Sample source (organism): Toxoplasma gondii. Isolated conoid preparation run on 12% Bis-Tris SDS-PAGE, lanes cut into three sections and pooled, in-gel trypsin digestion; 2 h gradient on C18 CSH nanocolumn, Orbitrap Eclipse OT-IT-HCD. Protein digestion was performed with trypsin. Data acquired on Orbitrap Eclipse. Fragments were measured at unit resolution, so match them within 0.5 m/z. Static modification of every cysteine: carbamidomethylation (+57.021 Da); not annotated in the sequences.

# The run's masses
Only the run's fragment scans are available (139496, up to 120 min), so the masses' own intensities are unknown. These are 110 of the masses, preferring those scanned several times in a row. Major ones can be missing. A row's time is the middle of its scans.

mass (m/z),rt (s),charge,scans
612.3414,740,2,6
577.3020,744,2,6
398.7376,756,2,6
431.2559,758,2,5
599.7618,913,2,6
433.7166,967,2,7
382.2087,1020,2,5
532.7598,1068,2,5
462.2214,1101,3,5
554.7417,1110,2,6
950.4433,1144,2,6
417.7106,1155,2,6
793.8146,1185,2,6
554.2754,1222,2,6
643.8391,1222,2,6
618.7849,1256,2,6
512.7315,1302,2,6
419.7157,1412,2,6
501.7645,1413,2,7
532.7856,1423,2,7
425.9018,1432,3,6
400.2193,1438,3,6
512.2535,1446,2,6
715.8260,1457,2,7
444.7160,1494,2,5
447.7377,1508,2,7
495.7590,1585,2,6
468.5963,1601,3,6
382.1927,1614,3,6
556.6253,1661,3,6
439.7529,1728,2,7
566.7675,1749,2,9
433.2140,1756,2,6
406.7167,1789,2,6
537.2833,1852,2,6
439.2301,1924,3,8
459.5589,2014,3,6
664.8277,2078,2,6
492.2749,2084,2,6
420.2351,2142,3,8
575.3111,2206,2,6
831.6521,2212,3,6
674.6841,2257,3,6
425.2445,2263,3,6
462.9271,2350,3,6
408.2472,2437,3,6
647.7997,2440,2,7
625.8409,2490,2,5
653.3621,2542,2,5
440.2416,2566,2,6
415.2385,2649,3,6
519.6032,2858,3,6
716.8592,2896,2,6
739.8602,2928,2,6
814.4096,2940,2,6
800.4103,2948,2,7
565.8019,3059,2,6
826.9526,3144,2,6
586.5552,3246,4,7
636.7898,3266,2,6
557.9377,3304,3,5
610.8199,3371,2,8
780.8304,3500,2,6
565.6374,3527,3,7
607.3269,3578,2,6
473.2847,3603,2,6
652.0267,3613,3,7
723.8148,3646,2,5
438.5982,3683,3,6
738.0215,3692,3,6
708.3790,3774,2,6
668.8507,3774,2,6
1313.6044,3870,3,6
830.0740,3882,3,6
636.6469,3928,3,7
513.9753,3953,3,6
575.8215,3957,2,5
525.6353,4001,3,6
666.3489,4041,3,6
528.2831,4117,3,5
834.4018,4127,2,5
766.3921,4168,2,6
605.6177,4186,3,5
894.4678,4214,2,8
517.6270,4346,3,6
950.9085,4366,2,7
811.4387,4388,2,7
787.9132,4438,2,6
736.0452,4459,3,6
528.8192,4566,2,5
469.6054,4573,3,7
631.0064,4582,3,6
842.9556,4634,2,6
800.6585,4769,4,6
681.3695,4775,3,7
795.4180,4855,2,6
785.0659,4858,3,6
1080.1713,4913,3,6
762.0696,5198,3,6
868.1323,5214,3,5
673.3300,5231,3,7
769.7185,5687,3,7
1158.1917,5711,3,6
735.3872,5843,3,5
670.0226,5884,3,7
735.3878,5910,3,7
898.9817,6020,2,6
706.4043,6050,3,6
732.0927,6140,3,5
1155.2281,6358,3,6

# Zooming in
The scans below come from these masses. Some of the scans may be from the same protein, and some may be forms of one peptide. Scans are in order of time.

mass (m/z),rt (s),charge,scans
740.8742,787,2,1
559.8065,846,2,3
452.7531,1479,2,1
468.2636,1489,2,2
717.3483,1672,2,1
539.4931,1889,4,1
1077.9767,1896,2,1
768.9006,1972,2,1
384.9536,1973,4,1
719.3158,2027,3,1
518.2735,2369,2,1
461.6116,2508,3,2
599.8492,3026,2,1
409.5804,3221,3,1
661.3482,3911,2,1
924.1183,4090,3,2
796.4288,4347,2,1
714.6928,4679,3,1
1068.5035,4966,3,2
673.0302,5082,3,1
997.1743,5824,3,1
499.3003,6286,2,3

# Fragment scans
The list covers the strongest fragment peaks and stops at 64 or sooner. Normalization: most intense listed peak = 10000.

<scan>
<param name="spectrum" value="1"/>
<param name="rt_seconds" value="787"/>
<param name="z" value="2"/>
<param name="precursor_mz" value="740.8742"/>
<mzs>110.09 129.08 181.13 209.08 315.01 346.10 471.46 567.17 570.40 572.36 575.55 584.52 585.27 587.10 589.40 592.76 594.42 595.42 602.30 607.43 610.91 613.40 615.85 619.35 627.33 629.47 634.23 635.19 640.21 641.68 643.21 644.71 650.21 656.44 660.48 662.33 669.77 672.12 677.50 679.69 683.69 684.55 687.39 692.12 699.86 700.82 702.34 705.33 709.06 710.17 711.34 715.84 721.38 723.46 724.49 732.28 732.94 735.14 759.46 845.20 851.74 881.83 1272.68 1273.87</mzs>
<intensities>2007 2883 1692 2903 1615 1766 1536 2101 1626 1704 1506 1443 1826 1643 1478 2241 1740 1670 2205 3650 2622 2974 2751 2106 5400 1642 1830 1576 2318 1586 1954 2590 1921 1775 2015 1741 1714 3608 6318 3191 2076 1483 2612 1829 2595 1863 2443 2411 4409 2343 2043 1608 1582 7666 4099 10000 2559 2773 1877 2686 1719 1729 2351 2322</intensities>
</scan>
First choice: HAGAAGEKPDASLEK (about even)
Explained peaks:
129.08 → y1-H2O
181.13 → a2
209.08 → b2
594.42 → b7 or b13-H2O^2+
662.33 → y6
672.12 → y14^2+
705.33 → b8-NH3
732.28 → p-H2O^2+
759.46 → y7
1272.68 → y13
1273.87 → y13 iso1

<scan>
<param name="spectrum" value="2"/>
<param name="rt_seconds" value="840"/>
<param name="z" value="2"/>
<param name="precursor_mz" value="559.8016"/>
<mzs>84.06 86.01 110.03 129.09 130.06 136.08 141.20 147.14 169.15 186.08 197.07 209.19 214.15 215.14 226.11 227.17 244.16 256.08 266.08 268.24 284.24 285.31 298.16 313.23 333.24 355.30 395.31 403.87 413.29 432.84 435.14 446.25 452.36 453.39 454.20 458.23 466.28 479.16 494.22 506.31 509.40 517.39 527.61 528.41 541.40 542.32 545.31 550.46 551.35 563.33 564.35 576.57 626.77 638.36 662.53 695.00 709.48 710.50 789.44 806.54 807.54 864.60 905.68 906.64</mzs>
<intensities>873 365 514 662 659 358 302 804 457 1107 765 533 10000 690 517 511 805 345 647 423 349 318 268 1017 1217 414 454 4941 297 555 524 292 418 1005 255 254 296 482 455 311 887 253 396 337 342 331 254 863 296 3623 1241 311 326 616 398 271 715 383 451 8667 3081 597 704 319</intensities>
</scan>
First choice: VNVPAEHQPK (almost certain)
Explained peaks:
110.03 → immonium H
147.14 → y1
186.08 → a2
197.07 → b2-NH3
214.15 → b2
244.16 → y2
313.23 → b3
403.87 → y7^2+
453.39 → y8^2+
509.40 → y4
638.36 → y5
709.48 → y6
710.50 → y6 iso1
789.44 → y7-NH3
806.54 → y7
807.54 → y7 iso1

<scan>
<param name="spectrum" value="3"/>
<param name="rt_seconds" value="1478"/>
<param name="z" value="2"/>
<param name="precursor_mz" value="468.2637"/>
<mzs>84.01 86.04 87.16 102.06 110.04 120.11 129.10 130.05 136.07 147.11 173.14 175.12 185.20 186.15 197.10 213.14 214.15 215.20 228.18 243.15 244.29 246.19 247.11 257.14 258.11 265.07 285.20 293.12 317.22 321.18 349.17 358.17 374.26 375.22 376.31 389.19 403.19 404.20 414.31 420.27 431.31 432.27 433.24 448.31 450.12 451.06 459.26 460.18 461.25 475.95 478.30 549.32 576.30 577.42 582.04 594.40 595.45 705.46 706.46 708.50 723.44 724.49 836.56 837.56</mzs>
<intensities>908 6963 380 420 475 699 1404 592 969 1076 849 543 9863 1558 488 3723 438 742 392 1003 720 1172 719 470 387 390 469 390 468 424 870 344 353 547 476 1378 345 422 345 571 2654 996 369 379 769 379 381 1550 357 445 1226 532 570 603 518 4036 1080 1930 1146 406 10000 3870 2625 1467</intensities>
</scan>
First choice: VLEYGGAVK (almost certain)
Explained peaks:
86.04 → immonium L/I
129.10 → y1-H2O
136.07 → immonium Y
147.11 → y1
185.20 → a2
213.14 → b2
228.18 → y2-H2O
246.19 → y2
317.22 → y3
374.26 → y4
414.31 → y5-NH3
431.31 → y5
432.27 → y5 iso1
459.26 → p-H2O^2+
576.30 → y6-H2O
577.42 → y6-NH3
594.40 → y6
595.45 → y6 iso1
705.46 → y7-H2O
706.46 → y7-H2O iso1
723.44 → y7
724.49 → y7 iso1
836.56 → y8
837.56 → y8 iso1

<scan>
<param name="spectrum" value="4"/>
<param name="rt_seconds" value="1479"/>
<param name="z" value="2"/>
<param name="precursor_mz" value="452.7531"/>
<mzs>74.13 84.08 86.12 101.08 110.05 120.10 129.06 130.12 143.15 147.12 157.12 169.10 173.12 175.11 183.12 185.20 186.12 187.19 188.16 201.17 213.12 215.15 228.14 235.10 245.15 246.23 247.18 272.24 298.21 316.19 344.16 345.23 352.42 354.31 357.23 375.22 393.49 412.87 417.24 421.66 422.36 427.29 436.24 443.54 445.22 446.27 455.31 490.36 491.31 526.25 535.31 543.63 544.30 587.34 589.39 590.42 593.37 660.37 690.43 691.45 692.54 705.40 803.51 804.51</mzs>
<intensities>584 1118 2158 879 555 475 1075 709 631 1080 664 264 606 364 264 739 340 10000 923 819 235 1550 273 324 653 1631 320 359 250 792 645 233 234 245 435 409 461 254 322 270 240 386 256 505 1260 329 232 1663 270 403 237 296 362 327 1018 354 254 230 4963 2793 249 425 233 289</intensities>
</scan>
First choice: TLTVDEVK (almost certain)
Explained peaks:
74.13 → a1
86.12 → immonium L/I
129.06 → y1-H2O
147.12 → y1
187.19 → a2
215.15 → b2
246.23 → y2
298.21 → b3-H2O
316.19 → b3
357.23 → y3-H2O
375.22 → y3
490.36 → y4
491.31 → y4 iso1
589.39 → y5
590.42 → y5 iso1
690.43 → y6
691.45 → y6 iso1
803.51 → y7

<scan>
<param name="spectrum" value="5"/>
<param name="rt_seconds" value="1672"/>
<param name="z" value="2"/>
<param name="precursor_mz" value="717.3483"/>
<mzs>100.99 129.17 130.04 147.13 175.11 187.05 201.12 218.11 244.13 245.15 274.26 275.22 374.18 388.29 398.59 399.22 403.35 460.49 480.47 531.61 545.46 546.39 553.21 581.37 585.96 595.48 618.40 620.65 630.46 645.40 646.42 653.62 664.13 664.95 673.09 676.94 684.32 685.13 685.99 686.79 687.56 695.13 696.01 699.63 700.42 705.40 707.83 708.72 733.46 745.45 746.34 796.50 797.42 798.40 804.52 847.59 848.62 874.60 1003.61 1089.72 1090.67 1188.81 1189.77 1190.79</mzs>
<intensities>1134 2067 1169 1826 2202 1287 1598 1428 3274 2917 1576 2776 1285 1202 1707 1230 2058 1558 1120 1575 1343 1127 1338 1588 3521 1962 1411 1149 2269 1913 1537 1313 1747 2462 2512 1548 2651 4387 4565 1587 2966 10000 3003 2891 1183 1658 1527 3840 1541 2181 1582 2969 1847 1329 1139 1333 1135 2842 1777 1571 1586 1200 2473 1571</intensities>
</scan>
First choice: not identified

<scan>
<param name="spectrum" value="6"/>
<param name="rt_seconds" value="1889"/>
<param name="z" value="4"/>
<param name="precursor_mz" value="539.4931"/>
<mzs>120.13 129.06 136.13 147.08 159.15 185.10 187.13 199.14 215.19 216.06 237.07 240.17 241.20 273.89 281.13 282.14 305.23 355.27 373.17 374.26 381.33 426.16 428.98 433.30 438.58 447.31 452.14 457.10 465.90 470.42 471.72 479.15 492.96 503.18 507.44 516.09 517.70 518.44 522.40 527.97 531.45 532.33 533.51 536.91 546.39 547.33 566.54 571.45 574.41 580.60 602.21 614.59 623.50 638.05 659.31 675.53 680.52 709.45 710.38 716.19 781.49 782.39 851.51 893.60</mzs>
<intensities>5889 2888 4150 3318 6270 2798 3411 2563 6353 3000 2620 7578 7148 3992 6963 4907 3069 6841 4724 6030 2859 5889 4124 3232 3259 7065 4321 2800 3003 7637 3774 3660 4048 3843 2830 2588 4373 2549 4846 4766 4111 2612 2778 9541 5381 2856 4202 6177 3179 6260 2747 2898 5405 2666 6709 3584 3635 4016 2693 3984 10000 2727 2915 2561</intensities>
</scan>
First choice: HGDHVYFTDSSQTNNFGTK (almost certain)
Explained peaks:
120.13 → immonium F
136.13 → immonium Y
147.08 → y1
273.89 → b5^2+
305.23 → y3
355.27 → b6^2+
428.98 → b7^2+
447.31 → b4
518.44 → a5
533.51 → y10-H2O^2+
536.91 → b9^2+
546.39 → b5
566.54 → y5
580.60 → b10^2+
680.52 → y6
709.45 → b6
781.49 → y7
782.39 → y7 iso1

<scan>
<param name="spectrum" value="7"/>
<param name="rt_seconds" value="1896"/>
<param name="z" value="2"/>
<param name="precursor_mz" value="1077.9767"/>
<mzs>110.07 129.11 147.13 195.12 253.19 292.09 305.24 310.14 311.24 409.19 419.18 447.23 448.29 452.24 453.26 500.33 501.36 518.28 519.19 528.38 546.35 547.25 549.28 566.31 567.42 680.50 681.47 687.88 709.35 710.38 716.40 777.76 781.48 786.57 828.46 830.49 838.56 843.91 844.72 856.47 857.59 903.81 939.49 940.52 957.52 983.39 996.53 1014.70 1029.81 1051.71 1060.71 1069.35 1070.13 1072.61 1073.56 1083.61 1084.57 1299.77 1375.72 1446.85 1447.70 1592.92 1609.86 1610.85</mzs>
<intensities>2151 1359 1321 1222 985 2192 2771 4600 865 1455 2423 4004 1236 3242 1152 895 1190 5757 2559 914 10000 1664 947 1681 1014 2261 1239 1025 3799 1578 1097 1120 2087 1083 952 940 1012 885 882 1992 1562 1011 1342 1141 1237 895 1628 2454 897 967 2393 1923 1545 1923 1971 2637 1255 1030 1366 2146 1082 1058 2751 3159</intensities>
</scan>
The same neutral mass as scan 6, at another charge and at about the same time. The peaks in common include that scan's b4, b5, b6, y1, y3, y5, y6 and y7.
First choice: HGDHVYFTDSSQTNNFGTK (almost certain)
Explained peaks:
129.11 → y1-H2O
147.13 → y1
195.12 → b2
292.09 → b3-H2O
305.24 → y3
310.14 → b3
419.18 → a4
447.23 → b4
448.29 → b4 iso1
452.24 → y4
453.26 → y4 iso1
518.28 → a5
528.38 → b5-H2O
546.35 → b5
547.25 → b5 iso1
549.28 → y5-NH3
566.31 → y5
680.50 → y6
687.88 → b12^2+
709.35 → b6
710.38 → b6 iso1
781.48 → y7
828.46 → a7
838.56 → b7-H2O
856.47 → b7
939.49 → b8-H2O
957.52 → b8
996.53 → y9
1069.35 → p-H2O^2+
1072.61 → b9
1083.61 → y10
1084.57 → y10 iso1
1299.77 → y12
1446.85 → y13
1447.70 → y13 iso1
1609.86 → y14
1610.85 → y14 iso1

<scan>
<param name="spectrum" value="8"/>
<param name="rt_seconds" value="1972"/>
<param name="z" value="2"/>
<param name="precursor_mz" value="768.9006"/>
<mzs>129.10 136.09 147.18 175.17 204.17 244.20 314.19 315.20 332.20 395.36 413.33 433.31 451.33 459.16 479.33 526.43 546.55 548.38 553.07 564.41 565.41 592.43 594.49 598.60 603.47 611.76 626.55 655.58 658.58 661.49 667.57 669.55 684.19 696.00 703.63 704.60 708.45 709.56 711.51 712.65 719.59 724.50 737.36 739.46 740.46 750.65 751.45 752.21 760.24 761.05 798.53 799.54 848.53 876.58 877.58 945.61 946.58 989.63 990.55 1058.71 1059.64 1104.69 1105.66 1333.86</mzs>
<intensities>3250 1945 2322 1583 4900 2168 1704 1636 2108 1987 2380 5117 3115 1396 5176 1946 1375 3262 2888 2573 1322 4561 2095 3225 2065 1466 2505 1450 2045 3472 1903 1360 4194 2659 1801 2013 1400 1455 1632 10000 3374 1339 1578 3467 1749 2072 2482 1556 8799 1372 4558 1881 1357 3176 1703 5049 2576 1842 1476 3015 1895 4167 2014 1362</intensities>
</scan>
First choice: IGGGGHLFHLDTQGK (almost certain)
Explained peaks:
147.18 → y1
204.17 → y2
332.20 → y3
433.31 → y4
451.33 → a6
479.33 → b6
548.38 → y5
553.07 → b11^2+
564.41 → a7
592.43 → b7
598.60 → y10^2+
603.47 → b12^2+
655.58 → y12^2+
661.49 → y6
667.57 → b13^2+
684.19 → y13^2+
696.00 → b14^2+
703.63 → y14-H2O^2+
711.51 → a8
712.65 → y14^2+
739.46 → b8
740.46 → b8 iso1
760.24 → p-H2O^2+
798.53 → y7
799.54 → y7 iso1
848.53 → a9
876.58 → b9
877.58 → b9 iso1
945.61 → y8
946.58 → y8 iso1
989.63 → b10
990.55 → b10 iso1
1058.71 → y9
1059.64 → y9 iso1
1104.69 → b11
1105.66 → b11 iso1
1333.86 → b13

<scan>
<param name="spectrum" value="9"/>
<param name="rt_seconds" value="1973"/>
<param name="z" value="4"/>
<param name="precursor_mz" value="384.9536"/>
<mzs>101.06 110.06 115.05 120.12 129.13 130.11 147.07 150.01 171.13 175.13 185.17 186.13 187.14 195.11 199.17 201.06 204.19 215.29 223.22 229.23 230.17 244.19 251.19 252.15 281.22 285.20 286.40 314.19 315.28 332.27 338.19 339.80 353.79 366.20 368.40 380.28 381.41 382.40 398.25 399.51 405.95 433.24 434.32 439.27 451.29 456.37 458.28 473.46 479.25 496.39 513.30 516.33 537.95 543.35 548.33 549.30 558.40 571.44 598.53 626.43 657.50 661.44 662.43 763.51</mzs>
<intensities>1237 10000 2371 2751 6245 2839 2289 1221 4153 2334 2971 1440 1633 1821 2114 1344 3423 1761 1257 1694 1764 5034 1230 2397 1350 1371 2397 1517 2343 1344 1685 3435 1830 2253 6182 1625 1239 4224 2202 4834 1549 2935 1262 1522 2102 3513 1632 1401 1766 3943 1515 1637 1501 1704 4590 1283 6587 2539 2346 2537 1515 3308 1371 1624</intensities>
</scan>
Same neutral mass as scan 8, in a different charge state and at about the same time. Recurring here: scan 8's b6, y1, y2, y3, y4, y5, y6 and y10^2+.
First choice: IGGGGHLFHLDTQGK (almost certain)
Explained peaks:
110.06 → immonium H
120.12 → immonium F
129.13 → y1-H2O
147.07 → y1
171.13 → b2
187.14 → y2-NH3
204.19 → y2
285.20 → b4
314.19 → y3-H2O or a5
332.27 → y3
399.51 → y10^3+ or y7^2+
433.24 → y4
451.29 → a6
456.37 → y13^3+
473.46 → y8^2+
479.25 → b6
548.33 → y5
549.30 → y5 iso1
598.53 → y10^2+
661.44 → y6
662.43 → y6 iso1

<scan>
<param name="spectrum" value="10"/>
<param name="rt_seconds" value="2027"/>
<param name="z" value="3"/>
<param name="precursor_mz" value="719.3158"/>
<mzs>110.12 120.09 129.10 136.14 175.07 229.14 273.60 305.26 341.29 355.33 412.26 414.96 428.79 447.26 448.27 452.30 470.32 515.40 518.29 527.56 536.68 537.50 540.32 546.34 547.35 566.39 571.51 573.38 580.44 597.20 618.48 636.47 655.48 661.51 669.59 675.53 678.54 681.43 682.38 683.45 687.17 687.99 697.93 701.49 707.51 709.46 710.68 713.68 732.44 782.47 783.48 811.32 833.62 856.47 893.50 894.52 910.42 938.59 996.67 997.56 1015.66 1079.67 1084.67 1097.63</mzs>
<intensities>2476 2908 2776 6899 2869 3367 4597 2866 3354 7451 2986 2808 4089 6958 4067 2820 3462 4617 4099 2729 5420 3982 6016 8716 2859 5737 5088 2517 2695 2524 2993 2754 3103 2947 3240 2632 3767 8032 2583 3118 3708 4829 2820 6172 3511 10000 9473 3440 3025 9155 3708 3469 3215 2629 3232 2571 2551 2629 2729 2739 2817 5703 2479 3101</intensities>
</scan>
Relative to scan 6, this peptide measures about 0.98 Da heavier. The peaks in common include scan 6's b5, b6, b6^2+, b7^2+, b9^2+, b10^2+, y3 and y5.
First choice: HGDHVYFTDSSQTN(+0.98)NFGTK (highly likely) / HGDHVYFTDSSQTNN(+0.98)FGTK (less likely)
Explained peaks, taking the likeliest candidate:
110.12 → immonium H
120.09 → immonium F
129.10 → y1-H2O
136.14 → immonium Y
305.26 → y3
341.29 → y6^2+
355.33 → b6^2+
428.79 → b7^2+
447.26 → b4
452.30 → y4
536.68 → b9^2+
546.34 → b5
547.35 → b5 iso1
566.39 → y5
580.44 → b10^2+
681.43 → y6
682.38 → y6 iso1
687.99 → b12^2+
709.46 → b6
713.68 → p-H2O^3+
782.47 → y7
783.48 → y7 iso1
856.47 → b7
910.42 → y8
996.67 → b18-H2O^2+
997.56 → y9
1084.67 → y10

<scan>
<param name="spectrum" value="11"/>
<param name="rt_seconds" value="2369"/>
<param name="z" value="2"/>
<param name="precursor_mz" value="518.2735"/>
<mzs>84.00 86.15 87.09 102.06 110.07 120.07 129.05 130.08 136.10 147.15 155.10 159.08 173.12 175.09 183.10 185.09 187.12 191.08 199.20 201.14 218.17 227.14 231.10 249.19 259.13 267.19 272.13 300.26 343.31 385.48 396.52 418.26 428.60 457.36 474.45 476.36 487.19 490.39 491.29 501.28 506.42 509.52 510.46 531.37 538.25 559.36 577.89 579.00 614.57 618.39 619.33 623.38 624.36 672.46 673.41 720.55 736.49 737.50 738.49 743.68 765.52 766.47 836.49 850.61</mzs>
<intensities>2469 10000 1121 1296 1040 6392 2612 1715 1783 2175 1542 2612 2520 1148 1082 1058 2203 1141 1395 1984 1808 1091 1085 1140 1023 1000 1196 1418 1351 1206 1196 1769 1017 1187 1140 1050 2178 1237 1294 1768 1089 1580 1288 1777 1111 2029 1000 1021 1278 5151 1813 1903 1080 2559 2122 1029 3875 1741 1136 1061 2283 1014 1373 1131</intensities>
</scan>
First choice: DAILM(+15.99)VETK (highly likely)
Explained peaks:
86.15 → immonium L/I
129.05 → y1-H2O
147.15 → y1
159.08 → a2
187.12 → b2
272.13 → a3
300.26 → b3
476.36 → y4
509.52 → p-H2O^2+
623.38 → y5
736.49 → y6
737.50 → y6 iso1

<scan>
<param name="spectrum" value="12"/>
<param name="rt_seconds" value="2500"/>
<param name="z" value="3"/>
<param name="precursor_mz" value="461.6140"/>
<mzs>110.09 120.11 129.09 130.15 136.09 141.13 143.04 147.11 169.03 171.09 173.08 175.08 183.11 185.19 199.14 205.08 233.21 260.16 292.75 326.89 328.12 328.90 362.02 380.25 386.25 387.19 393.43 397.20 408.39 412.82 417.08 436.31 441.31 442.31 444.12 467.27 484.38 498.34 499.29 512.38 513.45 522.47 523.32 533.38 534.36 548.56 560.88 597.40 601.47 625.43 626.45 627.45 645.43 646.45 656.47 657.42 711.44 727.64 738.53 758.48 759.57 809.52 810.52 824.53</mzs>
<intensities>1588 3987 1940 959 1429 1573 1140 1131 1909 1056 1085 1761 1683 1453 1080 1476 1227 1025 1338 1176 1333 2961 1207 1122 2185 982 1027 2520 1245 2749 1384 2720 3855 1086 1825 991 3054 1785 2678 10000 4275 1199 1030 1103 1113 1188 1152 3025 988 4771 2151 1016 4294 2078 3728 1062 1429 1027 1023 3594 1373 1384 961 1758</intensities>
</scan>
First choice: RVANALLFTHLK (almost certain)
Explained peaks:
110.09 → immonium H
120.11 → immonium F
147.11 → y1
260.16 → y2
397.20 → y3
436.31 → y7^2+
441.31 → b4
442.31 → b4 iso1
484.38 → a5
498.34 → y4
512.38 → b5
513.45 → b5 iso1
625.43 → b6
626.45 → b6 iso1
645.43 → y5
646.45 → y5 iso1
738.53 → b7
758.48 → y6
759.57 → y6 iso1

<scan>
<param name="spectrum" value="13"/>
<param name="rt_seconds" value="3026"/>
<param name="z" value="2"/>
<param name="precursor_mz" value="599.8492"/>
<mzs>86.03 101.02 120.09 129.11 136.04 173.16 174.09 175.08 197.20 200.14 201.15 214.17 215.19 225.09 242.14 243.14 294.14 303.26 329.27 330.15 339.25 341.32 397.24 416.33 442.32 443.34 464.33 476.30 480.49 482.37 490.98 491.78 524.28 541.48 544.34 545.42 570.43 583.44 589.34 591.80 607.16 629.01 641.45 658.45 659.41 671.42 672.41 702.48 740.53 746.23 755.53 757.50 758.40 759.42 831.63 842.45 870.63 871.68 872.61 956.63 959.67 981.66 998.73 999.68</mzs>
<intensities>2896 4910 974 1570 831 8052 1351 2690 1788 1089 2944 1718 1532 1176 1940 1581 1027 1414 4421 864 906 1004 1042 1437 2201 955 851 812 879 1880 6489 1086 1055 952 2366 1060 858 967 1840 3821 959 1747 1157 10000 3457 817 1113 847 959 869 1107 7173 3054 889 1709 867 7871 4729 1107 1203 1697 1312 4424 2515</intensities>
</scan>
First choice: SLQLVNQLQR (almost certain)
Explained peaks:
86.03 → immonium L/I
173.16 → a2
175.08 → y1
201.15 → b2
303.26 → y2
329.27 → b3
416.33 → y3
442.32 → b4
524.28 → b5-NH3
541.48 → b5
544.34 → y4
545.42 → y4 iso1
591.80 → p-NH3^2+
658.45 → y5
659.41 → y5 iso1
755.53 → a7
757.50 → y6
758.40 → y6 iso1
870.63 → y7
871.68 → y7 iso1
998.73 → y8
999.68 → y8 iso1

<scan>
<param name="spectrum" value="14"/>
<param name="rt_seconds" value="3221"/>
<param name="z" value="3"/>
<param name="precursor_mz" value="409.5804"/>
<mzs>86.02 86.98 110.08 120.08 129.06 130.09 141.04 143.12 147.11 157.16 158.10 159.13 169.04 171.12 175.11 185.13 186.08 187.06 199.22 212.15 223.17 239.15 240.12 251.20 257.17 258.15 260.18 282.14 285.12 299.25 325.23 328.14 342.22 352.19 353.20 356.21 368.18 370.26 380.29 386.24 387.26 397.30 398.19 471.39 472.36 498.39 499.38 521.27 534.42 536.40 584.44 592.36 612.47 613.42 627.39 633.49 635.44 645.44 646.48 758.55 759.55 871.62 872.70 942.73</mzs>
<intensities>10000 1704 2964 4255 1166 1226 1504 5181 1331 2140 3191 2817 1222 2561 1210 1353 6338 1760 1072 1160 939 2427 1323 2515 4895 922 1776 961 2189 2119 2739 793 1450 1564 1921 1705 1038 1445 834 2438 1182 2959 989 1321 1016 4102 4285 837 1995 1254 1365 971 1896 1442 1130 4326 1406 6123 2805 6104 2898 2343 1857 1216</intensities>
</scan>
Relative to scan 12, the neutral mass is about 156.10 Da lighter. Shared peaks include that scan's y1, y2, y3, y4, y5 and y6. Shifted by that mass: that scan's b4 to 285.12 (b3 here), b5 to 356.21 (b4 here).
First choice: VANALLFTHLK (almost certain)
Explained peaks:
86.02 → immonium L/I
110.08 → immonium H
120.08 → immonium F
143.12 → a2
147.11 → y1
171.12 → b2
199.22 → y3^2+
257.17 → a3
260.18 → y2
285.12 → b3
328.14 → a4
356.21 → b4
397.30 → y3
398.19 → y3 iso1
498.39 → y4
645.44 → y5
646.48 → y5 iso1
758.55 → y6
759.55 → y6 iso1
871.62 → y7
942.73 → y8

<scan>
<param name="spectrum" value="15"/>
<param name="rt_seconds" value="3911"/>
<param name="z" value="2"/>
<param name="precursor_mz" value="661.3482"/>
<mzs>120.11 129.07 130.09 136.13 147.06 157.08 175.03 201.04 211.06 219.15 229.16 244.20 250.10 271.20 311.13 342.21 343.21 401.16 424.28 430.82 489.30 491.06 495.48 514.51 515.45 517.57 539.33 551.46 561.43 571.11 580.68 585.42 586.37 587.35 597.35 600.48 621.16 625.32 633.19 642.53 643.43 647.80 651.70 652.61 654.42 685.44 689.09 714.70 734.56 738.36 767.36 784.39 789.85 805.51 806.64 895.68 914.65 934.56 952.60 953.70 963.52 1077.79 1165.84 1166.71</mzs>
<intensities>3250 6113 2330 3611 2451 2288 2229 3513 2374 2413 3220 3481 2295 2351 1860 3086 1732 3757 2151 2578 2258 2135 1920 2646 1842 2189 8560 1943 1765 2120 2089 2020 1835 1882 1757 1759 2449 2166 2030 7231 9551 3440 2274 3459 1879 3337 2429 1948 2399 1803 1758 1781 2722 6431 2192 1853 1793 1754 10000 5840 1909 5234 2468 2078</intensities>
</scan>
First choice: GVGGVFYQLPER (almost certain)
Explained peaks:
120.11 → immonium F
129.07 → a2
136.13 → immonium Y
157.08 → b2
175.03 → y1
271.20 → b4
401.16 → y3
514.51 → y4
517.57 → b6 or y8-H2O^2+
633.19 → y11^2+
642.53 → y5
652.61 → p-H2O^2+
805.51 → y6
806.64 → y6 iso1
934.56 → y7-H2O
952.60 → y7
953.70 → y7 iso1
1165.84 → y10
1166.71 → y10 iso1

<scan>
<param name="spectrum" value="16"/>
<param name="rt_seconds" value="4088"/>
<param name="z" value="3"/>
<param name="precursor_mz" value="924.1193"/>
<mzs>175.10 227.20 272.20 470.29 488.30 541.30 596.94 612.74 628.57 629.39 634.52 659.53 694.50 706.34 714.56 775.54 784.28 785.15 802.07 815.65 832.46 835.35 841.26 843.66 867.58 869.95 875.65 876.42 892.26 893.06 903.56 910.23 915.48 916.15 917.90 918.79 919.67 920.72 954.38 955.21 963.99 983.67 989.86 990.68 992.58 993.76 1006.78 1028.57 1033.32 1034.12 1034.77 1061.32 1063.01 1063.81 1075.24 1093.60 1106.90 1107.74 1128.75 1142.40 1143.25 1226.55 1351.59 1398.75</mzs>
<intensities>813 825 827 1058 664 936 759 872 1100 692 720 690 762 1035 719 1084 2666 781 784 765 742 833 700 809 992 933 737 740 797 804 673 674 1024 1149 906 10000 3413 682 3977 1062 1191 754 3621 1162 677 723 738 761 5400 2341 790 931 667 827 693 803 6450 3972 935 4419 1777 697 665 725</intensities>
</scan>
First choice: DGDSLAFSAAPGDLGAGAERPQAPSSVAR (highly likely)
Explained peaks:
175.10 → y1
470.29 → b5-H2O
488.30 → b5
541.30 → b6-H2O
612.74 → y19^3+
659.53 → b14^2+
706.34 → b7
714.56 → b16-H2O^2+
784.28 → y16^2+
815.65 → y8
832.46 → y17-H2O^2+
869.95 → y18^2+
954.38 → y20^2+
989.86 → y21^2+
1033.32 → y22^2+
1106.90 → y23^2+
1142.40 → y24^2+

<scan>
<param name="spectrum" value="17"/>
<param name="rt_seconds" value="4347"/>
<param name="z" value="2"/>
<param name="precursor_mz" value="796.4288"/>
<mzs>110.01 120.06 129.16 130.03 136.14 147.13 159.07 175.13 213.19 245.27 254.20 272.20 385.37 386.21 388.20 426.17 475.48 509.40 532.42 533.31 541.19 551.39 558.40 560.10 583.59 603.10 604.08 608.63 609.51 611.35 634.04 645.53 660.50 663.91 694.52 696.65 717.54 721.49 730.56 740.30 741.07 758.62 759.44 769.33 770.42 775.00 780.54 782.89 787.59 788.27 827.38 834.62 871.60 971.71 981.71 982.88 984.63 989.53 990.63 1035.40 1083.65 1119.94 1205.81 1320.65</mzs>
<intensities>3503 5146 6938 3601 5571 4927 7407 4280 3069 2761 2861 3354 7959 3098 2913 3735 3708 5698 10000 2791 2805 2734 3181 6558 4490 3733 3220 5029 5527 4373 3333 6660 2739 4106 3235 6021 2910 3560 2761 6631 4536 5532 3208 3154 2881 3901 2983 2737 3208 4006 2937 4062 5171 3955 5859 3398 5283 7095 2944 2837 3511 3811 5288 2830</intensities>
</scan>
First choice: LSADSHFLLVGSFAK (almost certain)
Explained peaks:
120.06 → immonium F
147.13 → y1
254.20 → b3-H2O
272.20 → b3
509.40 → y5
560.10 → y10^2+
611.35 → b6
696.65 → y13^2+
721.49 → y7
730.56 → a7
740.30 → y14^2+
787.59 → p-H2O^2+
834.62 → y8
871.60 → b8
981.71 → y9
982.88 → y9 iso1
984.63 → b9
1083.65 → b10
1205.81 → y11
1320.65 → y12

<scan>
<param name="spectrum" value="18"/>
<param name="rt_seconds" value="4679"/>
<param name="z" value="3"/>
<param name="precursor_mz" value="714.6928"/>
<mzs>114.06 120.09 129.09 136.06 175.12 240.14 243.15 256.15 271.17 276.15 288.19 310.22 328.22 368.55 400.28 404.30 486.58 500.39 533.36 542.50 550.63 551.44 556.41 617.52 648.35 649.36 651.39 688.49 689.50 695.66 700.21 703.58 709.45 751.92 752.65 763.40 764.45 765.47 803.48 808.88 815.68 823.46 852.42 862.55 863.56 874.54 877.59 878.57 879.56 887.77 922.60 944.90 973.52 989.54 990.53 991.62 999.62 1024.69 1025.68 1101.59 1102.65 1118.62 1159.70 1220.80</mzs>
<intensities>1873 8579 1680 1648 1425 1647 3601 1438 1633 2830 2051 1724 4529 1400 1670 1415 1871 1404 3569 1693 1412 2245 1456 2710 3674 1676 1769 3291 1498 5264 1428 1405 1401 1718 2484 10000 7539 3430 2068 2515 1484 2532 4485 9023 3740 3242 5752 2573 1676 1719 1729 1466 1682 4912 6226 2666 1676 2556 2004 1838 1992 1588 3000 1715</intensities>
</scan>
First choice: KQFVNFLFQQVDDSEAAR (almost certain)
Explained peaks:
120.09 → immonium F
129.09 → b2^2+
175.12 → y1
240.14 → b2-NH3
404.30 → b3
533.36 → y5
617.52 → b5
648.35 → y6
649.36 → y6 iso1
763.40 → y7
862.55 → y8
863.56 → y8 iso1
877.59 → b7
878.57 → b7 iso1
973.52 → y9-NH3
990.53 → y9
991.62 → y9 iso1
1024.69 → b8
1025.68 → b8 iso1
1101.59 → y10-NH3
1118.62 → y10

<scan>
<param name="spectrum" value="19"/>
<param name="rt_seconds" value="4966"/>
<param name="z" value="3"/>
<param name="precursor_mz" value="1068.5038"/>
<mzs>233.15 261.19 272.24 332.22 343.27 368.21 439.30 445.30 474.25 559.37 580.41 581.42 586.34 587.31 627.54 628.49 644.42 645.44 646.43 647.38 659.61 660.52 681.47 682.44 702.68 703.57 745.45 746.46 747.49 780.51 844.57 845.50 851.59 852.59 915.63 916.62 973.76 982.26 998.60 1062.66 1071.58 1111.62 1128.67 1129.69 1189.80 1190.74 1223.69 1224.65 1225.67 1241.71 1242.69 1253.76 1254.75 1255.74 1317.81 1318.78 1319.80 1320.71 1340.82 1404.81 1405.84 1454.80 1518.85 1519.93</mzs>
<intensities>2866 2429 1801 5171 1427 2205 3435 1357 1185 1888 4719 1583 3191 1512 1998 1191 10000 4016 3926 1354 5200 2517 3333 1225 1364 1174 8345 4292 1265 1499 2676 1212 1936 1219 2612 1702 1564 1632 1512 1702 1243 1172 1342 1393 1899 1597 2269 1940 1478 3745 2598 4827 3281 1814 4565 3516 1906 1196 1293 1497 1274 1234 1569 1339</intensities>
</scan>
First choice: no confident match

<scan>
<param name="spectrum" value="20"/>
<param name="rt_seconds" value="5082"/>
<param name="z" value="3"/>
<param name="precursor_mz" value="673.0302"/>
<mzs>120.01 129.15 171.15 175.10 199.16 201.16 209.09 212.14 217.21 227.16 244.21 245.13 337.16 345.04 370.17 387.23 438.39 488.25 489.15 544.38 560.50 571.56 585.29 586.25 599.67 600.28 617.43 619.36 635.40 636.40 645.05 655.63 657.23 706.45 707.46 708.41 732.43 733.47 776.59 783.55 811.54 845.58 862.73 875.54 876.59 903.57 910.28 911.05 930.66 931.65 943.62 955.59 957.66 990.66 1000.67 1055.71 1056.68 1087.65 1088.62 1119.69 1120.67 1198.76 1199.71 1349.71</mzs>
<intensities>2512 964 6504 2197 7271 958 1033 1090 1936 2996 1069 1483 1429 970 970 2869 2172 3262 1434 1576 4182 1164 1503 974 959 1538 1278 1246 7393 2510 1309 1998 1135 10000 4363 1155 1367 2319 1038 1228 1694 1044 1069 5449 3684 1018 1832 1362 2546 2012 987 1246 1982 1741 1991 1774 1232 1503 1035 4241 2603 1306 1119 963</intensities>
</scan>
First choice: VVLDKLDFPNGLAFTPDR (almost certain)
Explained peaks:
120.01 → immonium F
171.15 → a2
175.10 → y1
199.16 → b2
387.23 → y3
488.25 → y4
489.15 → y4 iso1
544.38 → y10^2+
571.56 → b10^2+
635.40 → y5
636.40 → y5 iso1
706.45 → y6
707.46 → y6 iso1
783.55 → b7
910.28 → y16^2+
930.66 → b8
990.66 → y9
1087.65 → y10
1088.62 → y10 iso1
1198.76 → b11
1199.71 → b11 iso1
1349.71 → y12

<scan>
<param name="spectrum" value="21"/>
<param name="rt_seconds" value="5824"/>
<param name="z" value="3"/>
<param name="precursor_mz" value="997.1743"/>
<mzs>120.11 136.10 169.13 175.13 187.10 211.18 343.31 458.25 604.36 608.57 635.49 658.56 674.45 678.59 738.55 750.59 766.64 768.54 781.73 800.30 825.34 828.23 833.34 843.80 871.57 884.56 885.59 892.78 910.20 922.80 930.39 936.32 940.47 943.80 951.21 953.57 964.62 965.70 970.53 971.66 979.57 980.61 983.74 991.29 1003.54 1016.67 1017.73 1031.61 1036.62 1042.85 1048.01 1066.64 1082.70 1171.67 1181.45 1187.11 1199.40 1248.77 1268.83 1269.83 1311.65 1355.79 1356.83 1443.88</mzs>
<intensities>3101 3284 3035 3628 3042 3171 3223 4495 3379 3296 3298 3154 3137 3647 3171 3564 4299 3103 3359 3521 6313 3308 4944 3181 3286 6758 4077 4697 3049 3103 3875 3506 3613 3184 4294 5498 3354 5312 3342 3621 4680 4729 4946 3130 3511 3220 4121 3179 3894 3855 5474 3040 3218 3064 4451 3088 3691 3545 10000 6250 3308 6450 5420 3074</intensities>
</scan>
First choice: DVQDLSSFSSASTPLVSPAESPLLSTTPR (almost certain)
Explained peaks:
120.11 → immonium F
175.13 → y1
343.31 → b3
458.25 → b4
674.45 → y6
768.54 → b15^2+
833.34 → y16^2+
884.56 → y8
885.59 → y8 iso1
910.20 → b18^2+
971.66 → y9
979.57 → b9
991.29 → p-H2O^3+
1066.64 → b10
1171.67 → y11
1268.83 → y12
1269.83 → y12 iso1
1355.79 → y13
1356.83 → y13 iso1

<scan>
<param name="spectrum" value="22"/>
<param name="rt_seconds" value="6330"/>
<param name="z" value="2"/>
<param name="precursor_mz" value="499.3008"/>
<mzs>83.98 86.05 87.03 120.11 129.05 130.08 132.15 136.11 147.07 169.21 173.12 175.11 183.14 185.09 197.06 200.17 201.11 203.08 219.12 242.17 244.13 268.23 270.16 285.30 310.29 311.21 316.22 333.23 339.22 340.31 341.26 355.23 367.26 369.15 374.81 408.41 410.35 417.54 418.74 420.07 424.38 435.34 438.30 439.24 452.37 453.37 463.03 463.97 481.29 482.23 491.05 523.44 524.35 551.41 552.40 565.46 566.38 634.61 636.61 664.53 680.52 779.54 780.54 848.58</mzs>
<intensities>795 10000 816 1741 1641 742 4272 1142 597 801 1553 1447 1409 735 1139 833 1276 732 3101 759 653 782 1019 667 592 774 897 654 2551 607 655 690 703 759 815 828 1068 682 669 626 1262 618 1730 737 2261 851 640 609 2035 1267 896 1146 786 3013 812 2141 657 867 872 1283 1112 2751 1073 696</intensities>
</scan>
First choice: VPLGALLDSI (almost certain)
Explained peaks:
86.05 → immonium L/I
132.15 → y1
169.21 → a2
197.06 → b2
219.12 → y2
310.29 → b3
316.22 → y3-H2O
339.22 → a4
367.26 → b4
410.35 → a5
438.30 → b5
523.44 → a6
551.41 → b6
552.40 → b6 iso1
664.53 → b7
779.54 → b8
780.54 → b8 iso1
848.58 → b9-H2O

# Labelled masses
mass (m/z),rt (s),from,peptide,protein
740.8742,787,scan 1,HAGAAGEKPDASLEK (uncertain),"CDPK3, if the peptide is right"
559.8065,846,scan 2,VNVPAEHQPK,Strictosidine synthase subfamily protein (A0A7J6KBD1)
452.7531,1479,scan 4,TLTVDEVK,Strictosidine synthase subfamily protein (A0A7J6KBD1)
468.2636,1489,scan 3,VLEYGGAVK,Strictosidine synthase subfamily protein (A0A7J6KBD1)
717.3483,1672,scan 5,unassigned,-
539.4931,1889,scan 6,HGDHVYFTDSSQTNNFGTK,Strictosidine synthase subfamily protein (A0A7J6KBD1)
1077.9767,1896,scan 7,HGDHVYFTDSSQTNNFGTK,Strictosidine synthase subfamily protein (A0A7J6KBD1)
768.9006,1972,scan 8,IGGGGHLFHLDTQGK,Strictosidine synthase subfamily protein (A0A7J6KBD1)
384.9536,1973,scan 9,IGGGGHLFHLDTQGK,Strictosidine synthase subfamily protein (A0A7J6KBD1)
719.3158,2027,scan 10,HGDHVYFTDSSQTN(+0.98)NFGTK (site uncertain),Strictosidine synthase subfamily protein (A0A7J6KBD1)
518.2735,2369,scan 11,DAILM(+15.99)VETK,Strictosidine synthase subfamily protein (A0A7J6KBD1)
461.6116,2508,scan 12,RVANALLFTHLK,Strictosidine synthase subfamily protein (A0A7J6KBD1)
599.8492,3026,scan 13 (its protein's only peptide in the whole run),SLQLVNQLQR,Transmembrane protein (A0A125YJ18) (rests on one peptide)
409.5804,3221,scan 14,VANALLFTHLK,Strictosidine synthase subfamily protein (A0A7J6KBD1)
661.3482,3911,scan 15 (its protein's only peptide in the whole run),GVGGVFYQLPER,POLR2I (rests on one peptide)
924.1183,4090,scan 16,DGDSLAFSAAPGDLGAGAERPQAPSSVAR,NAD(+)/NADH kinase domain-containing protein (S8GFH2)
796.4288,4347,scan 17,LSADSHFLLVGSFAK,Strictosidine synthase subfamily protein (A0A7J6KBD1)
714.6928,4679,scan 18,KQFVNFLFQQVDDSEAAR,Strictosidine synthase subfamily protein (A0A7J6KBD1)
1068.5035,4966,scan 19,unassigned,-
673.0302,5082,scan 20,VVLDKLDFPNGLAFTPDR,Strictosidine synthase subfamily protein (A0A7J6KBD1)
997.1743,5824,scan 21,DVQDLSSFSSASTPLVSPAESPLLSTTPR,NAD(+)/NADH kinase domain-containing protein (S8GFH2)
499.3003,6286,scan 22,VPLGALLDSI,Strictosidine synthase subfamily protein (A0A7J6KBD1)

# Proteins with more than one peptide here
- Scans 2, 3, 4, 6, 7, 8, 9, 10, 11, 12, 14, 17, 18, 20 and 22: 12 peptides of Strictosidine synthase subfamily protein (TGRH88_014320, A0A7J6KBD1). These scans cover residues 27-44, 52-68, 166-175, 204-222, 247-273, 344-355, 381-395, 427-441 and 447-456 of its 456 residues.
- Scans 16 and 21: 2 peptides of NAD(+)/NADH kinase domain-containing protein (TGME49_244700, S8GFH2). These scans cover residues 965-993 and 2094-2122 of its 2156 residues.